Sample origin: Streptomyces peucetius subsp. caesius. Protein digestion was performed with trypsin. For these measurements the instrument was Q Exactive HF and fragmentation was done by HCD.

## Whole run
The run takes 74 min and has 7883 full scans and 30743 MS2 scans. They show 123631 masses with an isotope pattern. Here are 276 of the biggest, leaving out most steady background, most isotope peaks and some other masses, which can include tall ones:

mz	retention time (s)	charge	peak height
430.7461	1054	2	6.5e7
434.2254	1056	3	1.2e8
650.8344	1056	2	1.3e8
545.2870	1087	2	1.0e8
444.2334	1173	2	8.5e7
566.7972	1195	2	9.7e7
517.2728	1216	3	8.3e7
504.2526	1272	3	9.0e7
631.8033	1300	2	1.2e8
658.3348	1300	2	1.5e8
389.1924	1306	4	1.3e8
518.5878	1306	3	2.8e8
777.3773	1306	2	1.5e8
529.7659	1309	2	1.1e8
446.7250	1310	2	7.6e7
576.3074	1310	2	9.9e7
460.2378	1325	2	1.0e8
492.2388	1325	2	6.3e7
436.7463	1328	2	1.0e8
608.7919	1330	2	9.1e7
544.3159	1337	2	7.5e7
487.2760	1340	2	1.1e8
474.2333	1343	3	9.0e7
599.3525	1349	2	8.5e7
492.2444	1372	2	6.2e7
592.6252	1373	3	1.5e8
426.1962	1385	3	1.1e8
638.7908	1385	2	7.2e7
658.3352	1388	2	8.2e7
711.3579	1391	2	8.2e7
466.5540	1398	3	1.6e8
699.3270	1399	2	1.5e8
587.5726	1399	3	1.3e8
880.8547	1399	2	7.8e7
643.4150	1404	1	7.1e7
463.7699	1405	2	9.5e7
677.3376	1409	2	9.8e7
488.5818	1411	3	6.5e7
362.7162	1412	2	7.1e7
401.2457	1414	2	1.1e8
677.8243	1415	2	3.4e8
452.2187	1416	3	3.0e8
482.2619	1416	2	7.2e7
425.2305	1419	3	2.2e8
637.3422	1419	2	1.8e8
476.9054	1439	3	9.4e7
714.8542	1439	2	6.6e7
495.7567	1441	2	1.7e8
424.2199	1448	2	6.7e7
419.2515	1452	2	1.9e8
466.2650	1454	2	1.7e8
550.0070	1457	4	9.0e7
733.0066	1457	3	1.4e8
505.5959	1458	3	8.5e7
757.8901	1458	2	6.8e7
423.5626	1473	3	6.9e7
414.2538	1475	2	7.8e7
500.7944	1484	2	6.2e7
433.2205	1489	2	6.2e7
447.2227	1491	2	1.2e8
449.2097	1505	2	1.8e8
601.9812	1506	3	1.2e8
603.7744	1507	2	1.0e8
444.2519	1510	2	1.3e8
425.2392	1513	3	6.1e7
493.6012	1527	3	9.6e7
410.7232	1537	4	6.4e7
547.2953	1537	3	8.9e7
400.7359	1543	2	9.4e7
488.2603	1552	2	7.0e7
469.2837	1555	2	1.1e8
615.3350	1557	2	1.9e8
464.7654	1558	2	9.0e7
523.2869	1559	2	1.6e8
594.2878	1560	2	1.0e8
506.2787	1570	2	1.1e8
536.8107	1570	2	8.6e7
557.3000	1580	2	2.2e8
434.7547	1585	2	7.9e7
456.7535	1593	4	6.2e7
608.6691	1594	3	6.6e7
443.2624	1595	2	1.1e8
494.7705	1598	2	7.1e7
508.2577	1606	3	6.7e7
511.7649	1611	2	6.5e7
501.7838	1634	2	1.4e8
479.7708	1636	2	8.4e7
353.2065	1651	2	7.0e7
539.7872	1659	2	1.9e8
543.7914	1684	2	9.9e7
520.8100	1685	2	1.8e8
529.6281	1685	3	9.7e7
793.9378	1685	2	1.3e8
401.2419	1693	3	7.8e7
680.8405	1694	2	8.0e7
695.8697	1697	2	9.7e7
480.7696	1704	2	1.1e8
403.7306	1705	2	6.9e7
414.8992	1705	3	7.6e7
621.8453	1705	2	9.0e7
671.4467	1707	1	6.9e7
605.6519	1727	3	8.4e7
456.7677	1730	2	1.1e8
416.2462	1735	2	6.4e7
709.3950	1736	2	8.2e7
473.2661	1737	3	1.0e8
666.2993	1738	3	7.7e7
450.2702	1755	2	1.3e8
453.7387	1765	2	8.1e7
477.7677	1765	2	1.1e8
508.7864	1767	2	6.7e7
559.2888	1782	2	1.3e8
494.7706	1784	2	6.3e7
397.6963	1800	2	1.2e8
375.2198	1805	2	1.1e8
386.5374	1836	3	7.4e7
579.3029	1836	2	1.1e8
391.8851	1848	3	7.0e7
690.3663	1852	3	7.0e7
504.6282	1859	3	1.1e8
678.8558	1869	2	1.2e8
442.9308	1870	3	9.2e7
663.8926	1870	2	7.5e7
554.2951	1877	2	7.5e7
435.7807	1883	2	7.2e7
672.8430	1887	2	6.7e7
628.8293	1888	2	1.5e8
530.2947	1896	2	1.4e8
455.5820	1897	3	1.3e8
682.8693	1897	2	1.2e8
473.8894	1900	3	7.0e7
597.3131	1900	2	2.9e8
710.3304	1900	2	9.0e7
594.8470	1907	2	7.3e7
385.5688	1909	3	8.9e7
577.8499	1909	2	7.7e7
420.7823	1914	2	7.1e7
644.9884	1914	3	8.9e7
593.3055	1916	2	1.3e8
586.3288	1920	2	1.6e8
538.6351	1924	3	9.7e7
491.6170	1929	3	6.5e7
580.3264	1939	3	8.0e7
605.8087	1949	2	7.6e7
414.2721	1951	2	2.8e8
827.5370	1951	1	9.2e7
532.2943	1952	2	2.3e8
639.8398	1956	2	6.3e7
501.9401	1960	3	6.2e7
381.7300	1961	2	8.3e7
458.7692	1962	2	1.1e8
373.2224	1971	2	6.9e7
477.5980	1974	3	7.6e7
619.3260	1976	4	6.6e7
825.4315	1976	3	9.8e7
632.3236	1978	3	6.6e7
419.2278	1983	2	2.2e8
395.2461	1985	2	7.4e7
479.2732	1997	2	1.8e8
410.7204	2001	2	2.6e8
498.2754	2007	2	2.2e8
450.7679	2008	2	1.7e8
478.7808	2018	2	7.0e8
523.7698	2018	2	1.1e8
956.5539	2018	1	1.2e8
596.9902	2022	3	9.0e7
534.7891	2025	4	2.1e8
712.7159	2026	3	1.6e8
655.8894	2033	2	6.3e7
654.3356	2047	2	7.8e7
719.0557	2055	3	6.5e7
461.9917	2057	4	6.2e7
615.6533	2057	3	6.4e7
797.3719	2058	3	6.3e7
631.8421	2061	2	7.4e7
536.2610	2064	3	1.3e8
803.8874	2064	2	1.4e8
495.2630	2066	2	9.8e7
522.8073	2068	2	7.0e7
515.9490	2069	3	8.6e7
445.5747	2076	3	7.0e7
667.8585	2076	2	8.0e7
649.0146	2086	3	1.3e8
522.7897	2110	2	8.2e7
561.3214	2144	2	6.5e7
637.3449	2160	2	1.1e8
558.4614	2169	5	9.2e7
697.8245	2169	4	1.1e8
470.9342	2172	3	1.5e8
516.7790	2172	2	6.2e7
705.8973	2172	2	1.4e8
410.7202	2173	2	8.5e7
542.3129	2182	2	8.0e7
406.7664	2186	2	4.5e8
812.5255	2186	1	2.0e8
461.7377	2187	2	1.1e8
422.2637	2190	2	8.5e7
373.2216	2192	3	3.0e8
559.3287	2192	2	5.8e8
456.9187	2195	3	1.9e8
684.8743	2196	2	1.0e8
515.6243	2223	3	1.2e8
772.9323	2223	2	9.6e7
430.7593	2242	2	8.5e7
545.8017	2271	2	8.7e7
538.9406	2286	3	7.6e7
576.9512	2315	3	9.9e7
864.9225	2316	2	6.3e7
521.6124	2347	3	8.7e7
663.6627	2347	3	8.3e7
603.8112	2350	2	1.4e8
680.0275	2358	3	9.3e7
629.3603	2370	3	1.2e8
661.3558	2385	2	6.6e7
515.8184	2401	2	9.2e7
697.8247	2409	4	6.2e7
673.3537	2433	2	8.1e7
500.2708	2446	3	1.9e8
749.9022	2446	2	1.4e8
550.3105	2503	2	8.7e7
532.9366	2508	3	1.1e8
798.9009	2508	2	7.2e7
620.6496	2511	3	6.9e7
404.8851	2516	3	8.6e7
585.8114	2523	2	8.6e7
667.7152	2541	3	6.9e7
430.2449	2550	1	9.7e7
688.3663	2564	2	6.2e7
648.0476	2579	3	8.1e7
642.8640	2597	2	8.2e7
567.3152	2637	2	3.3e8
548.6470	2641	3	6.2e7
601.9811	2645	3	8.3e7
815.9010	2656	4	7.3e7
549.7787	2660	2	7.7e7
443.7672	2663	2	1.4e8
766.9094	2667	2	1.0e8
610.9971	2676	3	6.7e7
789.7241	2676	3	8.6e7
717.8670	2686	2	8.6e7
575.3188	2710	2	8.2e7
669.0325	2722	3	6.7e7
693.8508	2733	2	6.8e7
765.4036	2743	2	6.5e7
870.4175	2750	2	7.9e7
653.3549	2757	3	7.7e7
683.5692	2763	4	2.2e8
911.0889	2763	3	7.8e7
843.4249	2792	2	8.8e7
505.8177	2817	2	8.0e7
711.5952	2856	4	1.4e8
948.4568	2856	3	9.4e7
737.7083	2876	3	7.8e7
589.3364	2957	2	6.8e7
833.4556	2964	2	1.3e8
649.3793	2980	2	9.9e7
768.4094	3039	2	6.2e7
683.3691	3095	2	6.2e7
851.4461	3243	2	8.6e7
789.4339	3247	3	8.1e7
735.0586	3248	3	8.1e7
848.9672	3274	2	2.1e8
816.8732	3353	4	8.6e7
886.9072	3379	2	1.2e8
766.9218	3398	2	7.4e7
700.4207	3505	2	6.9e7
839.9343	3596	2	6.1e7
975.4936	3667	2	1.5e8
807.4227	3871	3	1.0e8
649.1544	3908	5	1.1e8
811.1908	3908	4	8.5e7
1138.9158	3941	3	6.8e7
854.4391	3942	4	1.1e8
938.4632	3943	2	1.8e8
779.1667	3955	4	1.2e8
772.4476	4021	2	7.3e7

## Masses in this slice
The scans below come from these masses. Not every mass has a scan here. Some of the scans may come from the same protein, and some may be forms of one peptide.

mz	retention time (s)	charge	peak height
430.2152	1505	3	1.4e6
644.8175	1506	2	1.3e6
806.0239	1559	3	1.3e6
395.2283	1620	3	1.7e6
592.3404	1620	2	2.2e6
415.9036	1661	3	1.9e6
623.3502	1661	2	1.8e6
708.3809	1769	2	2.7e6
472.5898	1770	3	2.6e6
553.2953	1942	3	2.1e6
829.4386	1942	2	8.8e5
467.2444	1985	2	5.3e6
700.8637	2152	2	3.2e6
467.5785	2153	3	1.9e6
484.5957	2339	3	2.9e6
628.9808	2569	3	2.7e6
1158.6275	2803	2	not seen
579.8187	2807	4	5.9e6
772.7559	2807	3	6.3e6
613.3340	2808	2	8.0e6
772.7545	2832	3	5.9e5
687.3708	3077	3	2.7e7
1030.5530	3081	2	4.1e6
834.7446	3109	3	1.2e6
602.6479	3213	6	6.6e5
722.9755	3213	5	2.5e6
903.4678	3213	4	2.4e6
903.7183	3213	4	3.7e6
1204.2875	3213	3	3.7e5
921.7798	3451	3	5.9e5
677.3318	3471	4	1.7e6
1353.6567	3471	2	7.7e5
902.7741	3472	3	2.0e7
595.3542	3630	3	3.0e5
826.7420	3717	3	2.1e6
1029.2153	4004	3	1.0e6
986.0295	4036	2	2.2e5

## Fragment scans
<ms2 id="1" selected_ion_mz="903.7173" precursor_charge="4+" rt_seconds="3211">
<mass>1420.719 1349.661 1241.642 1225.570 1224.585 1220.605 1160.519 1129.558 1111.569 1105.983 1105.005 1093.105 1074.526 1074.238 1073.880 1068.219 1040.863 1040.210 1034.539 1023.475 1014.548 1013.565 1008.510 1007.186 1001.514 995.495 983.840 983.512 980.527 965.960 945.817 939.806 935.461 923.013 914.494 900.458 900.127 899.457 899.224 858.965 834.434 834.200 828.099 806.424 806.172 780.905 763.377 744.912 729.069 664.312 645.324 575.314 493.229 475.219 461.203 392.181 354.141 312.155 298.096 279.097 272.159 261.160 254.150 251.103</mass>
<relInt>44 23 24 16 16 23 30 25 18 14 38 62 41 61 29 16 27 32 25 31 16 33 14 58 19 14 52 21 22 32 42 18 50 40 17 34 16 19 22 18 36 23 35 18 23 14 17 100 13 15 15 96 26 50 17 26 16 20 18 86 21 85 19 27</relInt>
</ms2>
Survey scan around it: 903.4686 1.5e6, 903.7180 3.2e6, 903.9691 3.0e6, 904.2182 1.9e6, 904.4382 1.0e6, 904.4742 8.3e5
Candidate: YDITVALHTDHC(+57.02)PKDKLDGYVRPLLDISAER isolated at M+1
Confidence: 0.99
Fragment annotation: 251.10 (a2) | 254.15 (TVA-H2O internal) | 272.16 (TVA internal) | 279.10 (b2) | 298.10 (HC(+57.02) internal) | 354.14 (HTD internal) | 392.18 (b3) | 475.22 (b4-H2O) | 493.23 (b4) | 575.31 (y5) | 645.32 (b6-H2O) | 729.07 (y19+++) | 744.91 (y13++) | 828.10 (y21+++) | 858.97 (y15++) | 900.13 (y23+++) | 900.46 (y23+++ isotope) | 914.49 (y16-NH3++) | 923.01 (y16++) | 945.82 (y24+++) | 980.53 (y17++) | 983.51 (y25+++) | 983.84 (y25+++ isotope) | 995.50 (b17-H2O++) | 1007.19 (y26+++) | 1013.57 (y9) | 1040.21 (y27+++) | 1073.88 (y28+++) | 1093.11 (y19++) | 1111.57 (y29+++) | 1129.56 (b10) | 1241.64 (y21++)

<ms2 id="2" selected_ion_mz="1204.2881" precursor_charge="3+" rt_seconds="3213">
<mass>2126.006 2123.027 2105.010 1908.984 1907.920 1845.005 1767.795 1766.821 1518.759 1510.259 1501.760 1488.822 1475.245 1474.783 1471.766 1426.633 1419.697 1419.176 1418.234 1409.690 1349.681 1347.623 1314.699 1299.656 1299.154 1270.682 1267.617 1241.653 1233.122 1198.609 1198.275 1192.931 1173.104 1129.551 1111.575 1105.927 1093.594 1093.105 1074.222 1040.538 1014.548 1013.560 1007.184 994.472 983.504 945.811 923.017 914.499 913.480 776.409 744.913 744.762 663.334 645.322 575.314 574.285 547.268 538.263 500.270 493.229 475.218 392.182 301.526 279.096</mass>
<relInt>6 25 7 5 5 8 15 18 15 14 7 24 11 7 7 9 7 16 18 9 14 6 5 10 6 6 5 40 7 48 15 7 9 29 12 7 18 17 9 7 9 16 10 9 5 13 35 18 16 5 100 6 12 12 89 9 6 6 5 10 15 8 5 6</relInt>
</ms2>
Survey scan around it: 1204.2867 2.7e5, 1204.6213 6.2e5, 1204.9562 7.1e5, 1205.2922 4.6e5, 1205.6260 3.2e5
Candidate: YDITVALHTDHC(+57.02)PKDKLDGYVRPLLDISAER
Confidence: 0.99
Fragment annotation: 279.10 (b2) | 392.18 (b3) | 475.22 (b4-H2O) | 493.23 (b4) | 574.29 (b5-H2O) | 575.31 (y5) | 645.32 (b6-H2O) | 663.33 (b6) | 744.91 (y13++) | 776.41 (b7) | 913.48 (b8) | 914.50 (y16-NH3++) | 923.02 (y16++) | 1013.56 (y9) | 1093.11 (y19++) | 1129.55 (b10) | 1173.10 (y20++) | 1198.28 (prec-H2O+++) | 1198.61 (prec-NH3+++) | 1233.12 (y21-NH3++) | 1241.65 (y21++) | 1299.15 (y22++) | 1299.66 (b22++) | 1349.68 (y23++) | 1409.69 (y24-NH3++) | 1418.23 (y24++) | 1426.63 (b12) | 1471.77 (y13-NH3) | 1474.78 (y25++) | 1488.82 (y13) | 1501.76 (y26-NH3++) | 1510.26 (y26++) | 1518.76 (b26++) | 1766.82 (b15) | 1845.01 (y16) | 2105.01 (b18-H2O) | 2123.03 (b18)

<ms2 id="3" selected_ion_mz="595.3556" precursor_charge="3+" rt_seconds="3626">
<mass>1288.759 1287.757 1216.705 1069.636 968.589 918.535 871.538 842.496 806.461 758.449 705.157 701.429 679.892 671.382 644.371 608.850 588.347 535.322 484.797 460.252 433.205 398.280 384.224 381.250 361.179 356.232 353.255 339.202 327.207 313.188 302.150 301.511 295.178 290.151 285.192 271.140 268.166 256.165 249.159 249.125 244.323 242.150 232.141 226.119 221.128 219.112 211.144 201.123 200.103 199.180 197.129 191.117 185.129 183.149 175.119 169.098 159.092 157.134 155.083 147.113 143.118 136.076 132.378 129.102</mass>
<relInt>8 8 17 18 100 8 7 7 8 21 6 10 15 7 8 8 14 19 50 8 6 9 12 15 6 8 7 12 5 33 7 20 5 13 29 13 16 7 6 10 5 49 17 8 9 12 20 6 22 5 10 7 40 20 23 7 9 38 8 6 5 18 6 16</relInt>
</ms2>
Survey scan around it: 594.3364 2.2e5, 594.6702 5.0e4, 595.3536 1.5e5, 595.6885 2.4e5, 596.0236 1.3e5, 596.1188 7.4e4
Candidate: LAGALAAFTPLGLKVEGR
Confidence: 0.99
Fragment annotation: 157.13 (a2) | 175.12 (y1) | 183.15 (PL-CO internal) | 185.13 (b2) | 191.12 (AF-CO internal) | 200.10 (AGA internal) | 211.14 (PL internal) | 219.11 (AF internal) | 221.13 (FT-CO internal) | 232.14 (y2) | 242.15 (b3) | 249.13 (FT internal) | 256.17 (ALA internal) | 268.17 (PLG internal) | 285.19 (a4) | 290.15 (AAF internal) | 295.18 (b4-H2O) | 313.19 (b4) | 361.18 (y3) | 381.25 (PLGL internal) | 460.25 (y4) | 484.80 (y9++) | 535.32 (y10++) | 588.35 (y5) | 608.85 (y11++) | 644.37 (y12++) | 671.38 (y13-NH3++) | 679.89 (y13++) | 701.43 (y6) | 758.45 (y7) | 871.54 (y8) | 968.59 (y9) | 1069.64 (y10) | 1216.71 (y11)

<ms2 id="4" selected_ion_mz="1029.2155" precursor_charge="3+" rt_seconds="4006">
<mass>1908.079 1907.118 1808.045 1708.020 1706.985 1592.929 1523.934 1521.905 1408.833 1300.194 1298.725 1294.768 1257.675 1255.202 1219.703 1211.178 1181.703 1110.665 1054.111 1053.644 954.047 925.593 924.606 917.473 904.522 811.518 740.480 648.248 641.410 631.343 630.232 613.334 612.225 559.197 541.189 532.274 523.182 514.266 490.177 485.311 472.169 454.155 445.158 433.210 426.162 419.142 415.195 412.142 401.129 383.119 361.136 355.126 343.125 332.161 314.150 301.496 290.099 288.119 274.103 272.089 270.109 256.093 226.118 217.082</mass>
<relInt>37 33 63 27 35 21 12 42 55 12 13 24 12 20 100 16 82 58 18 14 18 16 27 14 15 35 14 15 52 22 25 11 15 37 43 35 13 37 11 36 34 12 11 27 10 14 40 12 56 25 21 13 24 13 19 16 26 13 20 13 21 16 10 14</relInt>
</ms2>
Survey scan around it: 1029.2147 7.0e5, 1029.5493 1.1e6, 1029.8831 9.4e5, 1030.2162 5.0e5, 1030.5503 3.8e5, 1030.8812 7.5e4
Candidate: ESSDASAPSFTVVTNALNIAGELAVRPQIK
Confidence: 0.99
Fragment annotation: 217.08 (b2) | 226.12 (PQ internal) | 256.09 (SDA-H2O internal) | 272.09 (SSD-H2O internal) | 274.10 (SDA internal) | 290.10 (SSD internal) | 314.15 (PSF-H2O internal) | 332.16 (PSF internal) | 361.14 (SSDA internal) | 401.13 (b4-H2O) | 419.14 (b4) | 433.21 (PSFT internal) | 472.17 (b5-H2O) | 485.31 (y4) | 490.18 (b5) | 532.27 (PSFTV internal) | 559.20 (b6-H2O) | 630.23 (b7-H2O) | 631.34 (PSFTVV internal) | 641.41 (y5) | 648.25 (b7) | 740.48 (y6) | 811.52 (y7) | 904.52 (y17++) | 924.61 (y8) | 954.05 (y18++) | 1053.64 (y9) | 1054.11 (y20++) | 1110.67 (y10) | 1181.70 (y11) | 1211.18 (y23-NH3++) | 1219.70 (y23++) | 1255.20 (y24++) | 1294.77 (y12) | 1298.73 (y25++) | 1408.83 (y13) | 1521.91 (y14) | 1592.93 (y15) | 1706.99 (y16) | 1808.05 (y17) | 1907.12 (y18)

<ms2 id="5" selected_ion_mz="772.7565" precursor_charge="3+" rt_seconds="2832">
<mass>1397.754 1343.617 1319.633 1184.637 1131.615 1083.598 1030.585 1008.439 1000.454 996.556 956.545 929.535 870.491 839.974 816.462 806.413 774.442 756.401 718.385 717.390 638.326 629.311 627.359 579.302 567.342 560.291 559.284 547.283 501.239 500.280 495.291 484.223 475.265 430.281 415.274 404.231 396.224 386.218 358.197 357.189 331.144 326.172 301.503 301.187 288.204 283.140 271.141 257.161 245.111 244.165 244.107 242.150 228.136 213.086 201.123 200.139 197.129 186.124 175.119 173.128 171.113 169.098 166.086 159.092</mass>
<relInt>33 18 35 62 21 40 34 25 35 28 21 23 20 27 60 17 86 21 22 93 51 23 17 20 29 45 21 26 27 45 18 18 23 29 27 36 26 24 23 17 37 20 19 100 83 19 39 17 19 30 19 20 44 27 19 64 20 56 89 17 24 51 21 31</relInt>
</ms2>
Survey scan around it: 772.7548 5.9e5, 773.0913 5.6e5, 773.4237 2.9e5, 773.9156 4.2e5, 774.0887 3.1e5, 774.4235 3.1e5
Candidate: AGKFAYPAINVTSSQTLHAALR
Confidence: 0.99
Fragment annotation: 175.12 (y1) | 257.16 (b3) | 288.20 (y2) | 386.22 (b4-H2O) | 396.22 (PAIN internal) | 404.23 (b4) | 430.28 (y4) | 475.27 (b5) | 495.29 (PAINV internal) | 567.34 (y5) | 638.33 (b6) | 806.41 (b8) | 839.97 (y16++) | 996.56 (y9) | 1083.60 (y10) | 1184.64 (y11) | 1397.75 (y13)

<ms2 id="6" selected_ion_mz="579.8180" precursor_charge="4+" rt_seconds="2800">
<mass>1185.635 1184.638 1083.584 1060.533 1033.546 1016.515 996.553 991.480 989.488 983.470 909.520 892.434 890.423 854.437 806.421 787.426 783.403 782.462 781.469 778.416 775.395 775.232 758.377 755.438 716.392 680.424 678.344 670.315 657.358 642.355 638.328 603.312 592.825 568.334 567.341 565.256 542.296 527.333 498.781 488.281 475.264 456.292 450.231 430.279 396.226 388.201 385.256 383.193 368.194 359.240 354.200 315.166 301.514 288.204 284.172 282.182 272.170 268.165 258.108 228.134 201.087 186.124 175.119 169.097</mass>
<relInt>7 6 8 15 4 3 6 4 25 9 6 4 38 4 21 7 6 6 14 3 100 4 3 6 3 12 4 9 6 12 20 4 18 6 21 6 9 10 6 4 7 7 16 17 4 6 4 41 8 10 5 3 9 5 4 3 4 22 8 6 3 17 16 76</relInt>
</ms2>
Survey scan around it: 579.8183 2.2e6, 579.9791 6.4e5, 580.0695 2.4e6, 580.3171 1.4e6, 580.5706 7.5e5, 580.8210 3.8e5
Same neutral mass as scan 5, at another charge. Recurring here: that scan's b8, y1, y2, y4, y5, y9, y10 and y11.
Candidate: AGKFAYPAINVTSSQTLHAALR
Confidence: 0.99
Fragment annotation: 175.12 (y1) | 282.18 (PAI internal) | 284.17 (y5++) | 288.20 (y2) | 315.17 (NVT internal) | 359.24 (y3) | 368.19 (b7++) | 396.23 (PAIN internal) | 430.28 (y4) | 475.26 (b5) | 498.78 (y9++) | 542.30 (y10++) | 567.34 (y5) | 592.83 (y11++) | 638.33 (b6) | 642.36 (y12++) | 680.42 (y6) | 781.47 (y7) | 806.42 (b8) | 909.52 (y8) | 996.55 (y9) | 1016.52 (b10-NH3) | 1033.55 (b10) | 1083.58 (y10) | 1184.64 (y11) | 1185.64 (y11 isotope)

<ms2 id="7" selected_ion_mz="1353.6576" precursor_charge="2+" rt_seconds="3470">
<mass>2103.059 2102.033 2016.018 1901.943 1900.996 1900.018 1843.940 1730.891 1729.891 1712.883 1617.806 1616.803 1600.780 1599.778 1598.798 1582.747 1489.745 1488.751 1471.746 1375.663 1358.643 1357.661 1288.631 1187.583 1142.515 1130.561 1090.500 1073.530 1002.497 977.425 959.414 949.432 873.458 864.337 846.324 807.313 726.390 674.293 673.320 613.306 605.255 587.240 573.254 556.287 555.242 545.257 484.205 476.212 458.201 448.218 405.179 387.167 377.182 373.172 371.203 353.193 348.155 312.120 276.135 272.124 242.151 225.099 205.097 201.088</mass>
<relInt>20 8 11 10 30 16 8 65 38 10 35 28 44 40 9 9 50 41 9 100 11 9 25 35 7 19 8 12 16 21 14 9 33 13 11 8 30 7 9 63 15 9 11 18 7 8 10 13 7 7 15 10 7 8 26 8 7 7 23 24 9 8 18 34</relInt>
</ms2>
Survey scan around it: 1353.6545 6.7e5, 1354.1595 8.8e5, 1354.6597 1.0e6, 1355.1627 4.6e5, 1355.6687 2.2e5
Candidate: GFAEAESDGIIQISTGGAEFLGGQHSK
Confidence: 0.99
Fragment annotation: 201.09 (AE internal) | 205.10 (b2) | 225.10 (HS internal) | 242.15 (IQ internal) | 272.12 (AEA internal) | 276.14 (b3) | 348.16 (FAE internal) | 353.19 (y3-H2O) | 371.20 (y3) | 373.17 (SDGI internal) | 377.18 (a4) | 387.17 (b4-H2O) | 405.18 (b4) | 448.22 (a5) | 458.20 (b5-H2O) | 476.21 (b5) | 556.29 (y5) | 587.24 (b6-H2O) | 605.26 (b6) | 613.31 (y6) | 726.39 (y7) | 807.31 (b8) | 846.32 (b9-H2O) | 864.34 (b9) | 873.46 (y8) | 949.43 (a10) | 959.41 (b10-H2O) | 977.43 (b10) | 1002.50 (y9) | 1073.53 (y10) | 1090.50 (b11) | 1130.56 (y11) | 1187.58 (y12) | 1288.63 (y13) | 1357.66 (y14-H2O) | 1358.64 (y14-NH3) | 1375.66 (y14) | 1488.75 (y15) | 1489.75 (y15 isotope) | 1598.80 (y16-H2O) | 1599.78 (y16-NH3) | 1600.78 (y16-NH3 isotope) | 1616.80 (y16) | 1617.81 (y16 isotope) | 1712.88 (y17-NH3) | 1729.89 (y17) | 1730.89 (y17 isotope) | 1900.02 (y19) | 2102.03 (y21)

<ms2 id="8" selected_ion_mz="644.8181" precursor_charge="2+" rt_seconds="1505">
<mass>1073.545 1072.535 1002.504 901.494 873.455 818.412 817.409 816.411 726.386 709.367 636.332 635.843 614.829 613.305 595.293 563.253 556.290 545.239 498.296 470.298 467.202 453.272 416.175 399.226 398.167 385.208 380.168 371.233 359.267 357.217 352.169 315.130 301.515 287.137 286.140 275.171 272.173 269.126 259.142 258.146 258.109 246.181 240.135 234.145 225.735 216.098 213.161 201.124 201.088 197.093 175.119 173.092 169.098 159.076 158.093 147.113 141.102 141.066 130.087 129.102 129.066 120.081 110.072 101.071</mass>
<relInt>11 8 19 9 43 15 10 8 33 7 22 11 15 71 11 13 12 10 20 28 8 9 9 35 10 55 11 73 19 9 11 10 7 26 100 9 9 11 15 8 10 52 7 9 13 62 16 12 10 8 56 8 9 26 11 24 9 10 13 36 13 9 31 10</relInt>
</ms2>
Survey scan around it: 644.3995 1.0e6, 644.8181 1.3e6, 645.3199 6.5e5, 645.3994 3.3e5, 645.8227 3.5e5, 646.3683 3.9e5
Compared with scan 7, the neutral mass is about 1417.68 Da lighter. The peaks in common include scan 7's y5, y6, y7, y8, y9 and y10.
Candidate: TGGAEFLGGQHSK
Confidence: 0.99
Fragment annotation: 101.07 (immonium Q) | 110.07 (immonium H) | 120.08 (immonium F) | 129.10 (y1-H2O) | 130.09 (y1-NH3) | 141.07 (b2-H2O) | 147.11 (y1) | 159.08 (b2) | 216.10 (b3) | 234.15 (y2) | 258.11 (GAE internal) | 259.14 (a4) | 269.13 (b4-H2O) | 287.14 (b4) | 315.13 (GGAE internal) | 380.17 (GGQH internal) | 398.17 (b5-H2O) | 416.18 (b5) | 545.24 (b6-H2O) | 556.29 (y5) | 563.25 (b6) | 595.29 (y6-H2O) | 613.31 (y6) | 709.37 (y7-NH3) | 726.39 (y7) | 873.46 (y8) | 1002.50 (y9) | 1073.55 (y10)

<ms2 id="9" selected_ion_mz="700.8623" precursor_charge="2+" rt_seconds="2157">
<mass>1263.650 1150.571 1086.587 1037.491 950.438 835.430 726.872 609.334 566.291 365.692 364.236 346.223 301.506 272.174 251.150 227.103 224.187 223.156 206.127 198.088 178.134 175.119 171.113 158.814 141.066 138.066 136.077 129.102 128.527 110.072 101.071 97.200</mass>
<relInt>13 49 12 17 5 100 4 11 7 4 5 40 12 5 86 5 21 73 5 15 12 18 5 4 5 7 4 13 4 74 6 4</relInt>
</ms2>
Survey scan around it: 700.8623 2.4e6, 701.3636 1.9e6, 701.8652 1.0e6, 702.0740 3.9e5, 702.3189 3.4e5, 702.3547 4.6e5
Candidate: HLLSDPEYGTLR
Confidence: 0.99
Fragment annotation: 110.07 (immonium H) | 136.08 (immonium Y) | 175.12 (y1) | 223.16 (a2) | 227.10 (PE internal) | 251.15 (b2) | 346.22 (b3-H2O) | 364.24 (b3) | 566.29 (b5) | 609.33 (y5) | 835.43 (y7) | 1037.49 (y9) | 1150.57 (y10) | 1263.65 (y11)

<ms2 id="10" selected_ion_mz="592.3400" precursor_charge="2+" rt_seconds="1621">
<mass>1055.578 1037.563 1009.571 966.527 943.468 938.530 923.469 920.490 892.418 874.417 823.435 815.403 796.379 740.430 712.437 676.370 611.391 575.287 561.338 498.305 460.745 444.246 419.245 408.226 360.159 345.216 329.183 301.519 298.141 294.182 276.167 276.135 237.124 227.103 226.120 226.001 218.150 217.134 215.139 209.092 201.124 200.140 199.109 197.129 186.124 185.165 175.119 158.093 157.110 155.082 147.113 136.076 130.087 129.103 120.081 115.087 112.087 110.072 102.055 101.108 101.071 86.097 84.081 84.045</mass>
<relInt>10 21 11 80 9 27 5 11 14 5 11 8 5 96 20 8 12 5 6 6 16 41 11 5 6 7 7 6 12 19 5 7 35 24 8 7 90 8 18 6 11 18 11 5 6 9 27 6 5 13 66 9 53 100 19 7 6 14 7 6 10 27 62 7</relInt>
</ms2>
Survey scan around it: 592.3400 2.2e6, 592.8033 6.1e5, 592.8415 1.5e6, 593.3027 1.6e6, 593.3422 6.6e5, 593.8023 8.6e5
Candidate: VLRELEPEAK
Confidence: 0.99
Fragment annotation: 84.05 (immonium E-H2O) | 84.08 (immonium K-NH3) | 86.10 (immonium L/I) | 101.11 (immonium K) | 102.06 (immonium E) | 112.09 (immonium R-NH3) | 129.10 (y1-H2O) | 130.09 (y1-NH3) | 147.11 (y1) | 185.17 (a2) | 199.11 (EP-CO internal) | 200.14 (y2-H2O) | 201.12 (y2-NH3) | 209.09 (EP-H2O internal) | 218.15 (y2) | 227.10 (EP internal) | 298.14 (PEA internal) | 329.18 (y3-H2O) | 419.25 (b7++) | 444.25 (y4) | 498.31 (b4) | 611.39 (b5) | 712.44 (a6) | 740.43 (b6) | 938.53 (a8) | 966.53 (b8) | 1009.57 (a9) | 1037.56 (b9)

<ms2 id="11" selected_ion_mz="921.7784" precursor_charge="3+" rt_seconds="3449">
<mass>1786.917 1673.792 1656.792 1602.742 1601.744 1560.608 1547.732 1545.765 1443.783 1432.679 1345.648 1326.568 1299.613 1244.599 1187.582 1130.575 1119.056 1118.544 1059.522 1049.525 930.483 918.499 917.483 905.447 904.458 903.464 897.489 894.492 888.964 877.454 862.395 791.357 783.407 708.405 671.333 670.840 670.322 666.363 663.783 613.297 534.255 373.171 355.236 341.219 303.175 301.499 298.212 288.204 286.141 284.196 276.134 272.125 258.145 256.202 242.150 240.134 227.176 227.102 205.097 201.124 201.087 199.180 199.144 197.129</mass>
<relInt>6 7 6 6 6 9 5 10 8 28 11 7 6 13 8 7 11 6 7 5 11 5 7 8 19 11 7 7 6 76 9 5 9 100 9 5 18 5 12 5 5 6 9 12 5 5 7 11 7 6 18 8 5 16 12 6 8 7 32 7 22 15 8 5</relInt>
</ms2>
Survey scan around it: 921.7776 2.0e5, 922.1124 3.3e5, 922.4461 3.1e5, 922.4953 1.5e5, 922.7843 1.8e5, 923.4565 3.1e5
Compared with scan 7, this peptide measures about 57.01 Da heavier. Shared peaks include scan 7's b2 and b3. Moved by the same mass: scan 7's y5 to 613.30, y6 to 670.32, y7 to 783.41, y8 to 930.48, y9 to 1059.52.
Candidate: GFAEAESDGIIQISTGGAEFLGGQH(+57.02)SK
Confidence: 0.65
Alternative assignments: GFAEAESDGIIQISTGGAEFLGGQHSK(+57.02) (confidence 0.05); anything else (confidence 0.30)
Fragment annotation, taking the likeliest candidate: 205.10 (b2) | 272.13 (AEA internal) | 276.13 (b3) | 284.20 (GII internal) | 286.14 (DGI internal) | 355.24 (IIQ internal) | 373.17 (SDGI internal) | 613.30 (y5) | 670.32 (y6) | 783.41 (y7) | 930.48 (y8) | 1059.52 (y9) | 1187.58 (y11) | 1244.60 (y12) | 1345.65 (y13) | 1432.68 (y14) | 1545.77 (y15) | 1656.79 (y16-NH3) | 1786.92 (y17)

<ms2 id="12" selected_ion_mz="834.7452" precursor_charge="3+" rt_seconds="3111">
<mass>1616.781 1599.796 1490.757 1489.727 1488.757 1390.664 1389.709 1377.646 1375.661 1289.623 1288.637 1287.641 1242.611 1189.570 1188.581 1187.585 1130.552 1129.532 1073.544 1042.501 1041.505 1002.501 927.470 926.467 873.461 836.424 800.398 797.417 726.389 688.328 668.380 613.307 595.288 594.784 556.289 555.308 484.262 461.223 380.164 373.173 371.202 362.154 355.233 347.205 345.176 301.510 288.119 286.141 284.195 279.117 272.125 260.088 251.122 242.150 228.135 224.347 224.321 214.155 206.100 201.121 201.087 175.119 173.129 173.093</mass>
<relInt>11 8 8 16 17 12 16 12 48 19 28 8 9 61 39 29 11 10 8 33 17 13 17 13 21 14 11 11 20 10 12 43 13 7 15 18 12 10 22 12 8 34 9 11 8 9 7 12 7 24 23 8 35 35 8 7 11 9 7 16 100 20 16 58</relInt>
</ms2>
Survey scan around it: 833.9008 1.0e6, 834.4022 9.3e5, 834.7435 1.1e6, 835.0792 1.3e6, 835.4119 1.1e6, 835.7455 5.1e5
Compared with scan 7, the neutral mass is about 204.09 Da lighter. Recurring here: that scan's y9, y10, y11, y12, y13, y14, y15 and y16. Moved by the same mass: that scan's b4 to 201.09 (b2 here), b5 to 272.13 (b3 here).
Candidate: AEAESDGIIQISTGGAEFLGGQHSK
Confidence: 0.99
Fragment annotation: 173.09 (a2) | 201.09 (b2) | 214.16 (IQ-CO internal) | 228.14 (LGG internal) | 242.15 (IQ internal) | 260.09 (SDG internal) | 272.13 (b3) | 284.20 (GII internal) | 286.14 (DGI internal) | 288.12 (AES internal) | 355.23 (IIQ internal) | 371.20 (y3) | 373.17 (SDGI internal) | 556.29 (y5) | 595.29 (y6-H2O) | 613.31 (y6) | 688.33 (y14++) | 726.39 (y7) | 800.40 (y16-NH3++) | 873.46 (y8) | 1002.50 (y9) | 1073.54 (y10) | 1130.55 (y11) | 1187.59 (y12) | 1188.58 (y12 isotope) | 1288.64 (y13) | 1375.66 (y14) | 1488.76 (y15) | 1599.80 (y16-NH3) | 1616.78 (y16)

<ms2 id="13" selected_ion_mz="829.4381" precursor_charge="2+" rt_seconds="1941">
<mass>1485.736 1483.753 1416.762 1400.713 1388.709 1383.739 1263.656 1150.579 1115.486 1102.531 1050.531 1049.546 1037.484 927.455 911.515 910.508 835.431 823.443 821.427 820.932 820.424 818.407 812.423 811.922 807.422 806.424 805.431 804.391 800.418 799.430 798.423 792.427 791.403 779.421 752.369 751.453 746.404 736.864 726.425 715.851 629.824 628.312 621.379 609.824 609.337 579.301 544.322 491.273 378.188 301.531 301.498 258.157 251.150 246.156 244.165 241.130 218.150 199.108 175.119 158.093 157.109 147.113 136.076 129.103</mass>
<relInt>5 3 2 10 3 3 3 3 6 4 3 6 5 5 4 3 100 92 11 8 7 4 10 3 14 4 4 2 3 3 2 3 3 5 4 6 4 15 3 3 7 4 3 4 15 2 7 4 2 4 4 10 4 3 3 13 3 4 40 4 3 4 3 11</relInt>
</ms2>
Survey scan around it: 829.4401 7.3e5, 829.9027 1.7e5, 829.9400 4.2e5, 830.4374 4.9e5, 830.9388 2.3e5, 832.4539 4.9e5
Compared with scan 9, this peptide measures about 257.15 Da heavier. Shared peaks include that scan's y1, y5, y7, y9, y10 and y11. Shifted by that mass: scan 9's b3 to 621.38 (b5 here), b5 to 823.44 (b7 here).
Candidate: TRHLLSDPEYGTLR
Confidence: 0.99
Fragment annotation: 136.08 (immonium Y) | 157.11 (y1-H2O) | 158.09 (y1-NH3) | 175.12 (y1) | 241.13 (b2-NH3) | 251.15 (HL internal) | 258.16 (b2) | 378.19 (b3-NH3) | 491.27 (b4-NH3) | 609.34 (y5) | 621.38 (b5) | 805.43 (b7-H2O) | 806.42 (b7-NH3) | 818.41 (y7-NH3) | 820.42 (prec-H2O++) | 820.93 (prec-NH3++) | 821.43 (prec-NH3++ isotope) | 823.44 (b7) | 835.43 (y7) | 1037.48 (y9) | 1049.55 (b9) | 1150.58 (y10) | 1263.66 (y11) | 1400.71 (y12) | 1483.75 (b13)

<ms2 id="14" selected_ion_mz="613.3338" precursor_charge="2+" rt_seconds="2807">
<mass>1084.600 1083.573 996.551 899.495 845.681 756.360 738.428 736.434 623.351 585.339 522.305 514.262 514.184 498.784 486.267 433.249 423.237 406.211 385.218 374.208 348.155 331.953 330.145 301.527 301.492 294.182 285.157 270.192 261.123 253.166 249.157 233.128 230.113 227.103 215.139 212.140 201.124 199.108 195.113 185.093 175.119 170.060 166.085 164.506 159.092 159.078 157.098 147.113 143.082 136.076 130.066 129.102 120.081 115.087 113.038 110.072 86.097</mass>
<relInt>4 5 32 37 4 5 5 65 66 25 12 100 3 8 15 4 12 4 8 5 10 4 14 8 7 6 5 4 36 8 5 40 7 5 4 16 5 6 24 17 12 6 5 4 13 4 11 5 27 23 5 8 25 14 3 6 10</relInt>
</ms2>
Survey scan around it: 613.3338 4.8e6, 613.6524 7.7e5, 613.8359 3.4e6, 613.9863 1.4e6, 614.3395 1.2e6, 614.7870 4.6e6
Candidate: AASPYITVTFR
Confidence: 0.99
Fragment annotation: 86.10 (immonium L/I) | 115.09 (a2) | 120.08 (immonium F) | 136.08 (immonium Y) | 143.08 (b2) | 157.10 (SP-CO internal) | 159.08 (AS internal) | 175.12 (y1) | 185.09 (SP internal) | 201.12 (TV internal) | 215.14 (IT internal) | 230.11 (b3) | 233.13 (PY-CO internal) | 261.12 (PY internal) | 330.15 (SPY-H2O internal) | 348.16 (SPY internal) | 374.21 (PYI internal) | 406.21 (y3-NH3) | 423.24 (y3) | 498.78 (y8++) | 522.31 (y4) | 623.35 (y5) | 736.43 (y6) | 899.50 (y7) | 996.55 (y8) | 1083.57 (y9)

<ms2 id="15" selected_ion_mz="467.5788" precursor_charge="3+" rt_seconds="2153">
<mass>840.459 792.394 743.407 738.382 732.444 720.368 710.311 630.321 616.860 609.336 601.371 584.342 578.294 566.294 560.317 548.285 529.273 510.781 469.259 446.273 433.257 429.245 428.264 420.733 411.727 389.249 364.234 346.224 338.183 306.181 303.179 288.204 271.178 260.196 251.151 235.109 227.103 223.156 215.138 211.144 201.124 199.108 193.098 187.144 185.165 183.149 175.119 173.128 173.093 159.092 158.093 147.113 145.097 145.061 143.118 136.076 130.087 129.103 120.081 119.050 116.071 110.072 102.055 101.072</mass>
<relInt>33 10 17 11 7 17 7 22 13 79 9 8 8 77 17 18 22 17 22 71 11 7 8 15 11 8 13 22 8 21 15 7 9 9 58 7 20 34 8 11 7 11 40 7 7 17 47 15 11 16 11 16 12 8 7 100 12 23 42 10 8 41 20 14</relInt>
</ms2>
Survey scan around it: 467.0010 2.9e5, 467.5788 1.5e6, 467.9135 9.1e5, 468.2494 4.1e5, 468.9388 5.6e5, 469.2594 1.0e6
Same neutral mass as scan 9, at another charge and at about the same time. Recurring here: scan 9's b2, b3, b5, y1 and y5.
Candidate: HLLSDPEYGTLR
Confidence: 0.99
Fragment annotation: 102.06 (immonium E) | 110.07 (immonium H) | 136.08 (immonium Y) | 158.09 (y1-NH3) | 173.13 (LS-CO internal) | 175.12 (y1) | 187.14 (TL-CO internal) | 199.11 (PE-CO internal) | 201.12 (LS internal) | 215.14 (TL internal) | 223.16 (a2) | 227.10 (PE internal) | 251.15 (b2) | 271.18 (y2-NH3) | 288.20 (y2) | 346.22 (b3-H2O) | 364.23 (b3) | 389.25 (y3) | 428.26 (y4-H2O) | 429.25 (y4-NH3) | 433.26 (b4-H2O) | 446.27 (y4) | 548.29 (b5-H2O) | 566.29 (b5) | 609.34 (y5) | 720.37 (y6-H2O) | 738.38 (y6) | 792.39 (b7)

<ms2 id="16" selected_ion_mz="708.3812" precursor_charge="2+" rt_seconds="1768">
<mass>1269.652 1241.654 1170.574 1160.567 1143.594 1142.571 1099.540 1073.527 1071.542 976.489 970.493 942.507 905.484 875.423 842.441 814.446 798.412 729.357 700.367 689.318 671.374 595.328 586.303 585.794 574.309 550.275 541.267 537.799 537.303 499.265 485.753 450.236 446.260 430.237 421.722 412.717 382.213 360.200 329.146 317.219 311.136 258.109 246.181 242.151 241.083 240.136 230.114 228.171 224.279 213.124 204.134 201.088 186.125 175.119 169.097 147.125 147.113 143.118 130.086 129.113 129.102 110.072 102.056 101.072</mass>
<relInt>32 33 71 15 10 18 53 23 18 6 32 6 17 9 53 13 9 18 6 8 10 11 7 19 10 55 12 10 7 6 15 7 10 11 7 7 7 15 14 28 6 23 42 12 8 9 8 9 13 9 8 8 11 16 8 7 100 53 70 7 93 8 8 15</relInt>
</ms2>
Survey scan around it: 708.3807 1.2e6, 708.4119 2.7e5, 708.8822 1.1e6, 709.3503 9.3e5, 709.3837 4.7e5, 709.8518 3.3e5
Candidate: AGVDRETIQEAVK
Confidence: 0.99
Fragment annotation: 101.07 (a2) | 102.06 (immonium E) | 129.10 (y1-H2O) | 129.11 (immonium R) | 130.09 (y1-NH3) | 147.11 (y1) | 201.09 (EA internal) | 228.17 (y2-H2O) | 230.11 (QE-CO internal) | 242.15 (IQ internal) | 246.18 (y2) | 258.11 (QE internal) | 311.14 (QEA-H2O internal) | 317.22 (y3) | 329.15 (QEA internal) | 412.72 (b8-H2O++) | 421.72 (b8++) | 446.26 (y4) | 485.75 (b9++) | 499.27 (b5) | 537.30 (y9++) | 541.27 (b10-H2O++) | 550.28 (b10++) | 585.79 (b11++) | 586.30 (y10-NH3++) | 729.36 (b7) | 814.45 (a8) | 842.44 (b8) | 942.51 (a9) | 970.49 (b9) | 1071.54 (a10) | 1099.54 (b10) | 1170.57 (b11) | 1241.65 (a12) | 1269.65 (b12)

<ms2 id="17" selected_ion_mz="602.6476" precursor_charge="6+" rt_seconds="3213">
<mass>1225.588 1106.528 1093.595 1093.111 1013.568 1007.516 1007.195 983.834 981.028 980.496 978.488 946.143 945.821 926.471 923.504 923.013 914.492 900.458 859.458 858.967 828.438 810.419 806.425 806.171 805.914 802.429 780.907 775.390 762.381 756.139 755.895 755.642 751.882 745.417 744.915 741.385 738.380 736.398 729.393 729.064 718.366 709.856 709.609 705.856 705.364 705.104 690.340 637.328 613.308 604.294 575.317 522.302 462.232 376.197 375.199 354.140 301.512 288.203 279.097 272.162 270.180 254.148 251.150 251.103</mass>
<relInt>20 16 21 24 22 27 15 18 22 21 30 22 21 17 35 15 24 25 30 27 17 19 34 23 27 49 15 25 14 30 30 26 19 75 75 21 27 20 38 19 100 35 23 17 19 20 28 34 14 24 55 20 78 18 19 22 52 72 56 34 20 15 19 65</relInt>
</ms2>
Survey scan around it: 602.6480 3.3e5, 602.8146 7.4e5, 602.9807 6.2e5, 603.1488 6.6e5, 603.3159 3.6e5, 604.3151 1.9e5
The same neutral mass as scan 2, at another charge and at about the same time. Shared peaks include scan 2's b2, y5, y9, y13++, y16++ and y19++.
Candidate: YDITVALHTDHC(+57.02)PKDKLDGYVRPLLDISAER
Confidence: 0.90
Fragment annotation: 251.10 (a2) | 254.15 (TVA-H2O internal) | 272.16 (TVA internal) | 279.10 (b2) | 354.14 (HTD internal) | 375.20 (y3) | 462.23 (y4) | 575.32 (y5) | 690.34 (y6) | 729.06 (y19+++) | 729.39 (y19+++ isotope) | 736.40 (y13-NH3++) | 744.92 (y13++) | 745.42 (y13++ isotope) | 802.43 (y14++) | 858.97 (y15++) | 914.49 (y16-NH3++) | 923.01 (y16++) | 945.82 (y24+++) | 1007.20 (y26+++) | 1013.57 (y9) | 1093.11 (y19++)

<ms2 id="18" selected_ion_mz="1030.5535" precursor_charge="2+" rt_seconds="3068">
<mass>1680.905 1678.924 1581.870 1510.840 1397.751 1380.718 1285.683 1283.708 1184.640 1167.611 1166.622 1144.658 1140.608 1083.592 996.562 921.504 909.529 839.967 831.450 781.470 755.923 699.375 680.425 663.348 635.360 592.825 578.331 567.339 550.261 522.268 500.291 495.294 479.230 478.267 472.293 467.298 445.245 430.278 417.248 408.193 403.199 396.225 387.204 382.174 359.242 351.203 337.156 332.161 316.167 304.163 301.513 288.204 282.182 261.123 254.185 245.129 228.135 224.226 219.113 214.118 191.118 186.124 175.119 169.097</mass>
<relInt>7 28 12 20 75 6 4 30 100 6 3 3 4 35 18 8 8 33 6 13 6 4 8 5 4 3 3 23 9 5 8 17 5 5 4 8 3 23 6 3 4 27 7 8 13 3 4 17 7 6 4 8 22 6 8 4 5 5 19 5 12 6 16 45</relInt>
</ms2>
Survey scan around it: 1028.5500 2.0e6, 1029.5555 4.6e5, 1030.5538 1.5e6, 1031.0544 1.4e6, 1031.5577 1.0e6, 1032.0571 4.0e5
Relative to scan 6, the neutral mass is about 256.15 Da lighter. Shared peaks include scan 6's y5, y6, y7, y8, y9, y10, y11 and y11++. Moved by the same mass: scan 6's b5 to 219.11 (b2 here), b6 to 382.17 (b3 here), b8 to 550.26 (b5 here).
Candidate: FAYPAINVTSSQTLHAALR
Confidence: 0.99
Fragment annotation: 169.10 (PA internal) | 175.12 (y1) | 186.12 (NV-CO internal) | 191.12 (a2) | 214.12 (NV internal) | 219.11 (b2) | 228.14 (IN internal) | 261.12 (YP internal) | 282.18 (PAI internal) | 288.20 (y2) | 332.16 (AYP internal) | 359.24 (y3) | 382.17 (b3) | 396.23 (PAIN internal) | 403.20 (AYPA internal) | 430.28 (y4) | 445.25 (YPAI internal) | 479.23 (b4) | 495.29 (PAINV internal) | 522.27 (a5) | 550.26 (b5) | 567.34 (y5) | 592.83 (y11++) | 635.36 (a6) | 663.35 (b6) | 680.43 (y6) | 699.38 (y13++) | 755.92 (y14++) | 781.47 (y7) | 831.45 (y16-NH3++) | 839.97 (y16++) | 909.53 (y8) | 921.50 (y17++) | 996.56 (y9) | 1083.59 (y10) | 1166.62 (y11-H2O) | 1167.61 (y11-NH3) | 1184.64 (y11) | 1283.71 (y12) | 1380.72 (y13-NH3) | 1397.75 (y13) | 1510.84 (y14) | 1581.87 (y15) | 1678.92 (y16)

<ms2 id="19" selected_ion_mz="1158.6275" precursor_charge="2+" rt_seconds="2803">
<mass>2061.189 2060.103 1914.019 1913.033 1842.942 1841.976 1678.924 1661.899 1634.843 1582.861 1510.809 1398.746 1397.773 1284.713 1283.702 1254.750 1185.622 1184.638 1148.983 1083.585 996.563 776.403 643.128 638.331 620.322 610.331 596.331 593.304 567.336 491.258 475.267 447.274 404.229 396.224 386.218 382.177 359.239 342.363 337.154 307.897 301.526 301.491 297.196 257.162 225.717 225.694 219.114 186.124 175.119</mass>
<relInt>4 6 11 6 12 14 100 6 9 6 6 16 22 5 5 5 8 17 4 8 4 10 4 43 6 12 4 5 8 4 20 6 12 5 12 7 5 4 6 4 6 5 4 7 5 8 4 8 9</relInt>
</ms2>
The same neutral mass as scan 6, in a different charge state and at about the same time. The peaks in common include scan 6's b5, b6, y1, y3, y5, y9, y10 and y11.
Candidate: AGKFAYPAINVTSSQTLHAALR
Confidence: 0.99
Fragment annotation: 175.12 (y1) | 186.12 (GK internal) | 219.11 (FA internal) | 257.16 (b3) | 359.24 (y3) | 382.18 (FAY internal) | 386.22 (b4-H2O) | 396.22 (PAIN internal) | 404.23 (b4) | 447.27 (a5) | 475.27 (b5) | 567.34 (y5) | 610.33 (a6) | 620.32 (b6-H2O) | 638.33 (b6) | 996.56 (y9) | 1083.59 (y10) | 1184.64 (y11) | 1283.70 (y12) | 1284.71 (y12 isotope) | 1397.77 (y13) | 1510.81 (y14) | 1661.90 (y16-NH3) | 1678.92 (y16) | 1841.98 (y17) | 1913.03 (y18) | 2060.10 (y19)

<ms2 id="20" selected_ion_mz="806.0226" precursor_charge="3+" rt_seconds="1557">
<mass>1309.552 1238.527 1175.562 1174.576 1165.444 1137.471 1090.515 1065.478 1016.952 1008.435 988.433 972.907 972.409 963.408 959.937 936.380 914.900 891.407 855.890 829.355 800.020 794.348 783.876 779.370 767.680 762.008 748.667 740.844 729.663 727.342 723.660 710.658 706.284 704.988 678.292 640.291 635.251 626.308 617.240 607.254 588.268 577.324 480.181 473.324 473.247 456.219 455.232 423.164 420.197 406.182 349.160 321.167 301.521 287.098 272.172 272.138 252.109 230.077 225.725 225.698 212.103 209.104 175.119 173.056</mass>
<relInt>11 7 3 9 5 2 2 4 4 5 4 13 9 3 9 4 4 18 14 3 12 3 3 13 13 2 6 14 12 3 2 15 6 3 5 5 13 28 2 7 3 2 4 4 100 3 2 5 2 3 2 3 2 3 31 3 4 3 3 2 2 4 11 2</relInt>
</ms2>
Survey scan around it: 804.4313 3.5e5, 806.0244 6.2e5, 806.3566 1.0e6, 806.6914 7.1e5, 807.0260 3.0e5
Candidate: DGGGPGGHATEGGDGSSYLRDPSGGR
Confidence: 0.99
Fragment annotation: 173.06 (b2) | 175.12 (y1) | 209.10 (HA internal) | 212.10 (GGP internal) | 230.08 (b3) | 252.11 (GGH internal) | 272.14 (y3-NH3) | 287.10 (b4) | 349.16 (PGGH internal) | 420.20 (PGGHA internal) | 423.16 (b6-H2O) | 455.23 (y5-H2O) | 456.22 (y5-NH3) | 473.25 (y5) | 480.18 (b7-H2O) | 588.27 (y6) | 607.25 (a8) | 617.24 (b8-H2O) | 626.31 (y12++) | 635.25 (b8) | 678.29 (a9) | 706.28 (b9) | 727.34 (y7-NH3) | 729.66 (y23+++) | 740.84 (y15++) | 748.67 (y24+++) | 767.68 (y25+++) | 800.02 (prec-H2O+++) | 855.89 (y17++) | 891.41 (y18++) | 914.90 (b20++) | 936.38 (b11) | 959.94 (y19++) | 963.41 (b21-H2O++) | 972.41 (b21++) | 972.91 (b21++ isotope) | 988.43 (y20++) | 1008.44 (y21-NH3++) | 1016.95 (y21++) | 1065.48 (y22++) | 1090.52 (y10-NH3) | 1165.44 (b14)

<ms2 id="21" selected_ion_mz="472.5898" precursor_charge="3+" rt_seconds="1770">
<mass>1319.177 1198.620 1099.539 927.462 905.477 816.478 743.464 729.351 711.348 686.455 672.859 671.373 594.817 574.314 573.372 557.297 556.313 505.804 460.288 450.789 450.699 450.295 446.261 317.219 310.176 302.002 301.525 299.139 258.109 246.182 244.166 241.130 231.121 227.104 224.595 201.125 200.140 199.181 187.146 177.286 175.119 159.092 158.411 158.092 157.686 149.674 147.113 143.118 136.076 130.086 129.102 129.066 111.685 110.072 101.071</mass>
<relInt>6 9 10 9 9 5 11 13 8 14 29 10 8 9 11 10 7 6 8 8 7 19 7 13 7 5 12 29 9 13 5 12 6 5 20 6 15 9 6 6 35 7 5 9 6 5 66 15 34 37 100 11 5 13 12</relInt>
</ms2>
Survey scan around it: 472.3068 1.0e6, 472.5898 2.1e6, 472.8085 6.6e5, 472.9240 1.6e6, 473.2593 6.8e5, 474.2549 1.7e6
The same neutral mass as scan 16, in a different charge state and at about the same time. The peaks in common include scan 16's b7, b10, y1, y2, y3 and y4.
Candidate: AGVDRETIQEAVK
Confidence: 0.99
Fragment annotation: 101.07 (a2) | 129.07 (b2) | 129.10 (y1-H2O) | 130.09 (y1-NH3) | 147.11 (y1) | 200.14 (a3) | 241.13 (b5-H2O++) | 246.18 (y2) | 317.22 (y3) | 446.26 (y4) | 556.31 (y5-H2O) | 557.30 (y5-NH3) | 574.31 (y5) | 594.82 (y10++) | 672.86 (y12++) | 711.35 (b7-H2O) | 729.35 (b7) | 1099.54 (b10)

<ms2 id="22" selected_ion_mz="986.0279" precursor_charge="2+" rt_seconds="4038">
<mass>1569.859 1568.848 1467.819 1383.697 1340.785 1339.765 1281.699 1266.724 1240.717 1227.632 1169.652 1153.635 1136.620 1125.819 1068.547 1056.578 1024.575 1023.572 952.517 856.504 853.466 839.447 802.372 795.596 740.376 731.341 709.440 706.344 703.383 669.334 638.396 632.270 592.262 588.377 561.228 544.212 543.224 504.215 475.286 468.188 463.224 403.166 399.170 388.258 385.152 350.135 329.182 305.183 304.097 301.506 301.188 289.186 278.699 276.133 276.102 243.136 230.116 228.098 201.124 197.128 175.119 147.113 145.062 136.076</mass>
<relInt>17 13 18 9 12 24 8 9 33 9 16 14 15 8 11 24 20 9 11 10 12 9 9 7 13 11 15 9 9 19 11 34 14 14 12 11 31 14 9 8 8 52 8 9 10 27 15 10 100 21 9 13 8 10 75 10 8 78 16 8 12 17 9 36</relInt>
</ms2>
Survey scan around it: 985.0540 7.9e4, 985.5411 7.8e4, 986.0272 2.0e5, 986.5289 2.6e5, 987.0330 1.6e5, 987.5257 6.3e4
Candidate: (+57.02)-DMVTGAVALAEFAHIVAAK
Confidence: 0.65
Alternative assignments: DM(+57.02)VTGAVALAEFAHIVAAK (confidence 0.05); anything else (confidence 0.30)
Fragment annotation, taking the likeliest candidate: 145.06 (a1) | 147.11 (y1) | 201.12 (y2-NH3) | 230.12 (TGA internal) | 276.10 (a2) | 289.19 (y3) | 304.10 (b2) | 329.18 (VTGA internal) | 385.15 (b3-H2O) | 388.26 (y4) | 403.17 (b3) | 504.22 (b4) | 543.22 (b5-H2O) | 561.23 (b5) | 632.27 (b6) | 638.40 (y6) | 709.44 (y7) | 731.34 (b7) | 802.37 (b8) | 856.50 (y8) | 1056.58 (y10) | 1169.65 (y11) | 1240.72 (y12) | 1339.77 (y13) | 1467.82 (y15)

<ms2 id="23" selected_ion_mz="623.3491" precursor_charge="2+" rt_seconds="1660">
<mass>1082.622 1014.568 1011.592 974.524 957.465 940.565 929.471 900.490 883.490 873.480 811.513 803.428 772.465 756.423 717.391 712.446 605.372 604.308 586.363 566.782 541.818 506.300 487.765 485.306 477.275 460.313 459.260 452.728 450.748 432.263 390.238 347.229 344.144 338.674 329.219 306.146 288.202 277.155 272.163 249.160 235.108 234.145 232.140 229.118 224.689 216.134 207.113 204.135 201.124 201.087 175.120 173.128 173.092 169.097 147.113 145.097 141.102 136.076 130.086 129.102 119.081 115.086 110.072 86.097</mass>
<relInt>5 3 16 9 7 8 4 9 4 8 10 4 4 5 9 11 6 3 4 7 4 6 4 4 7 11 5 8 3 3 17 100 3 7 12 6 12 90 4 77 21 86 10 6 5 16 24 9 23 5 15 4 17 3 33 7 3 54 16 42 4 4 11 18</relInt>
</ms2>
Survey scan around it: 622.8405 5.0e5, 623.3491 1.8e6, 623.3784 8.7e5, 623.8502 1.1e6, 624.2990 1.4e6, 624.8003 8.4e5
Candidate: YAAEVARPALGK
Confidence: 0.90
Fragment annotation: 86.10 (immonium L/I) | 129.10 (y1-H2O) | 130.09 (y1-NH3) | 136.08 (immonium Y) | 147.11 (y1) | 204.14 (y2) | 207.11 (a2) | 235.11 (b2) | 306.15 (b3) | 485.31 (y5) | 506.30 (y10++) | 541.82 (y11++) | 712.45 (y7) | 811.51 (y8) | 929.47 (b9) | 940.57 (y9) | 1011.59 (y10) | 1082.62 (y11)

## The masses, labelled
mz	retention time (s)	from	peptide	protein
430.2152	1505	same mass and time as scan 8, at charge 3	TGGAEFLGGQHSK	fbaA
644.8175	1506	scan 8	TGGAEFLGGQHSK	fbaA
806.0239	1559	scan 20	DGGGPGGHATEGGDGSSYLRDPSGGR	-
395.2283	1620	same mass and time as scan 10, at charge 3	VLRELEPEAK	ahpD
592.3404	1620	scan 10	VLRELEPEAK	ahpD
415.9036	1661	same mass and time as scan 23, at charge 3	YAAEVARPALGK	-
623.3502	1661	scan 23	YAAEVARPALGK	-
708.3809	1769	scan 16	AGVDRETIQEAVK	ahpD
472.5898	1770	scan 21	AGVDRETIQEAVK	ahpD
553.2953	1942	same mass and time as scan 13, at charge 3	TRHLLSDPEYGTLR	ahpD
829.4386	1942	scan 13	TRHLLSDPEYGTLR	ahpD
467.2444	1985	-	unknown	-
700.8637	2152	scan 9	HLLSDPEYGTLR	ahpD
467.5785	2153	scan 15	HLLSDPEYGTLR	ahpD
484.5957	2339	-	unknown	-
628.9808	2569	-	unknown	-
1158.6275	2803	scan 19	AGKFAYPAINVTSSQTLHAALR	fbaA
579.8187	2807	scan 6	AGKFAYPAINVTSSQTLHAALR	fbaA
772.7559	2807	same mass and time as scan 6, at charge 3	AGKFAYPAINVTSSQTLHAALR	fbaA
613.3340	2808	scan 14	AASPYITVTFR	-
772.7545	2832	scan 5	AGKFAYPAINVTSSQTLHAALR	fbaA
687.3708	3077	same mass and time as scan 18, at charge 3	FAYPAINVTSSQTLHAALR	fbaA
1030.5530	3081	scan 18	FAYPAINVTSSQTLHAALR	fbaA
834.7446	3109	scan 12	AEAESDGIIQISTGGAEFLGGQHSK	fbaA
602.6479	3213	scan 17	YDITVALHTDHC(+57.02)PKDKLDGYVRPLLDISAER	fbaA
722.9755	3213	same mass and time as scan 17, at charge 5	YDITVALHTDHC(+57.02)PKDKLDGYVRPLLDISAER	fbaA
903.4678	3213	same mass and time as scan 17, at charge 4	YDITVALHTDHC(+57.02)PKDKLDGYVRPLLDISAER	fbaA
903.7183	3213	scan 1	YDITVALHTDHC(+57.02)PKDKLDGYVRPLLDISAER isolated at M+1	fbaA
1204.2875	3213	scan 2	YDITVALHTDHC(+57.02)PKDKLDGYVRPLLDISAER	fbaA
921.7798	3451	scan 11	GFAEAESDGIIQISTGGAEFLGGQH(+57.02)SK (uncertain)	fbaA, if the peptide is right
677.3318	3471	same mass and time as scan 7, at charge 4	GFAEAESDGIIQISTGGAEFLGGQHSK	fbaA
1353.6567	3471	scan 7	GFAEAESDGIIQISTGGAEFLGGQHSK	fbaA
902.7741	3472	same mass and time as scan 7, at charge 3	GFAEAESDGIIQISTGGAEFLGGQHSK	fbaA
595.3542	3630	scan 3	LAGALAAFTPLGLKVEGR	-
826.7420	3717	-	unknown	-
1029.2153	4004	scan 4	ESSDASAPSFTVVTNALNIAGELAVRPQIK	-
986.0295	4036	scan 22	(+57.02)-DMVTGAVALAEFAHIVAAK (uncertain)	fbaA, if the peptide is right

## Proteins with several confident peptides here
- Scans 1, 2, 5, 6, 7, 8, 12, 17, 18 and 19: 6 peptides of Fructose-bisphosphate aldolase (fbaA, A0ABY6I8X1). These scans cover residues 18-66 and 86-116 of its 340 residues. Scans 11 and 22 may belong here too.
- Scans 9, 10, 13, 15, 16 and 21: 4 peptides of Alkyl hydroperoxide reductase AhpD (ahpD, A0ABY6IEJ6). These scans cover residues 51-60, 87-100 and 145-157 of its 177 residues.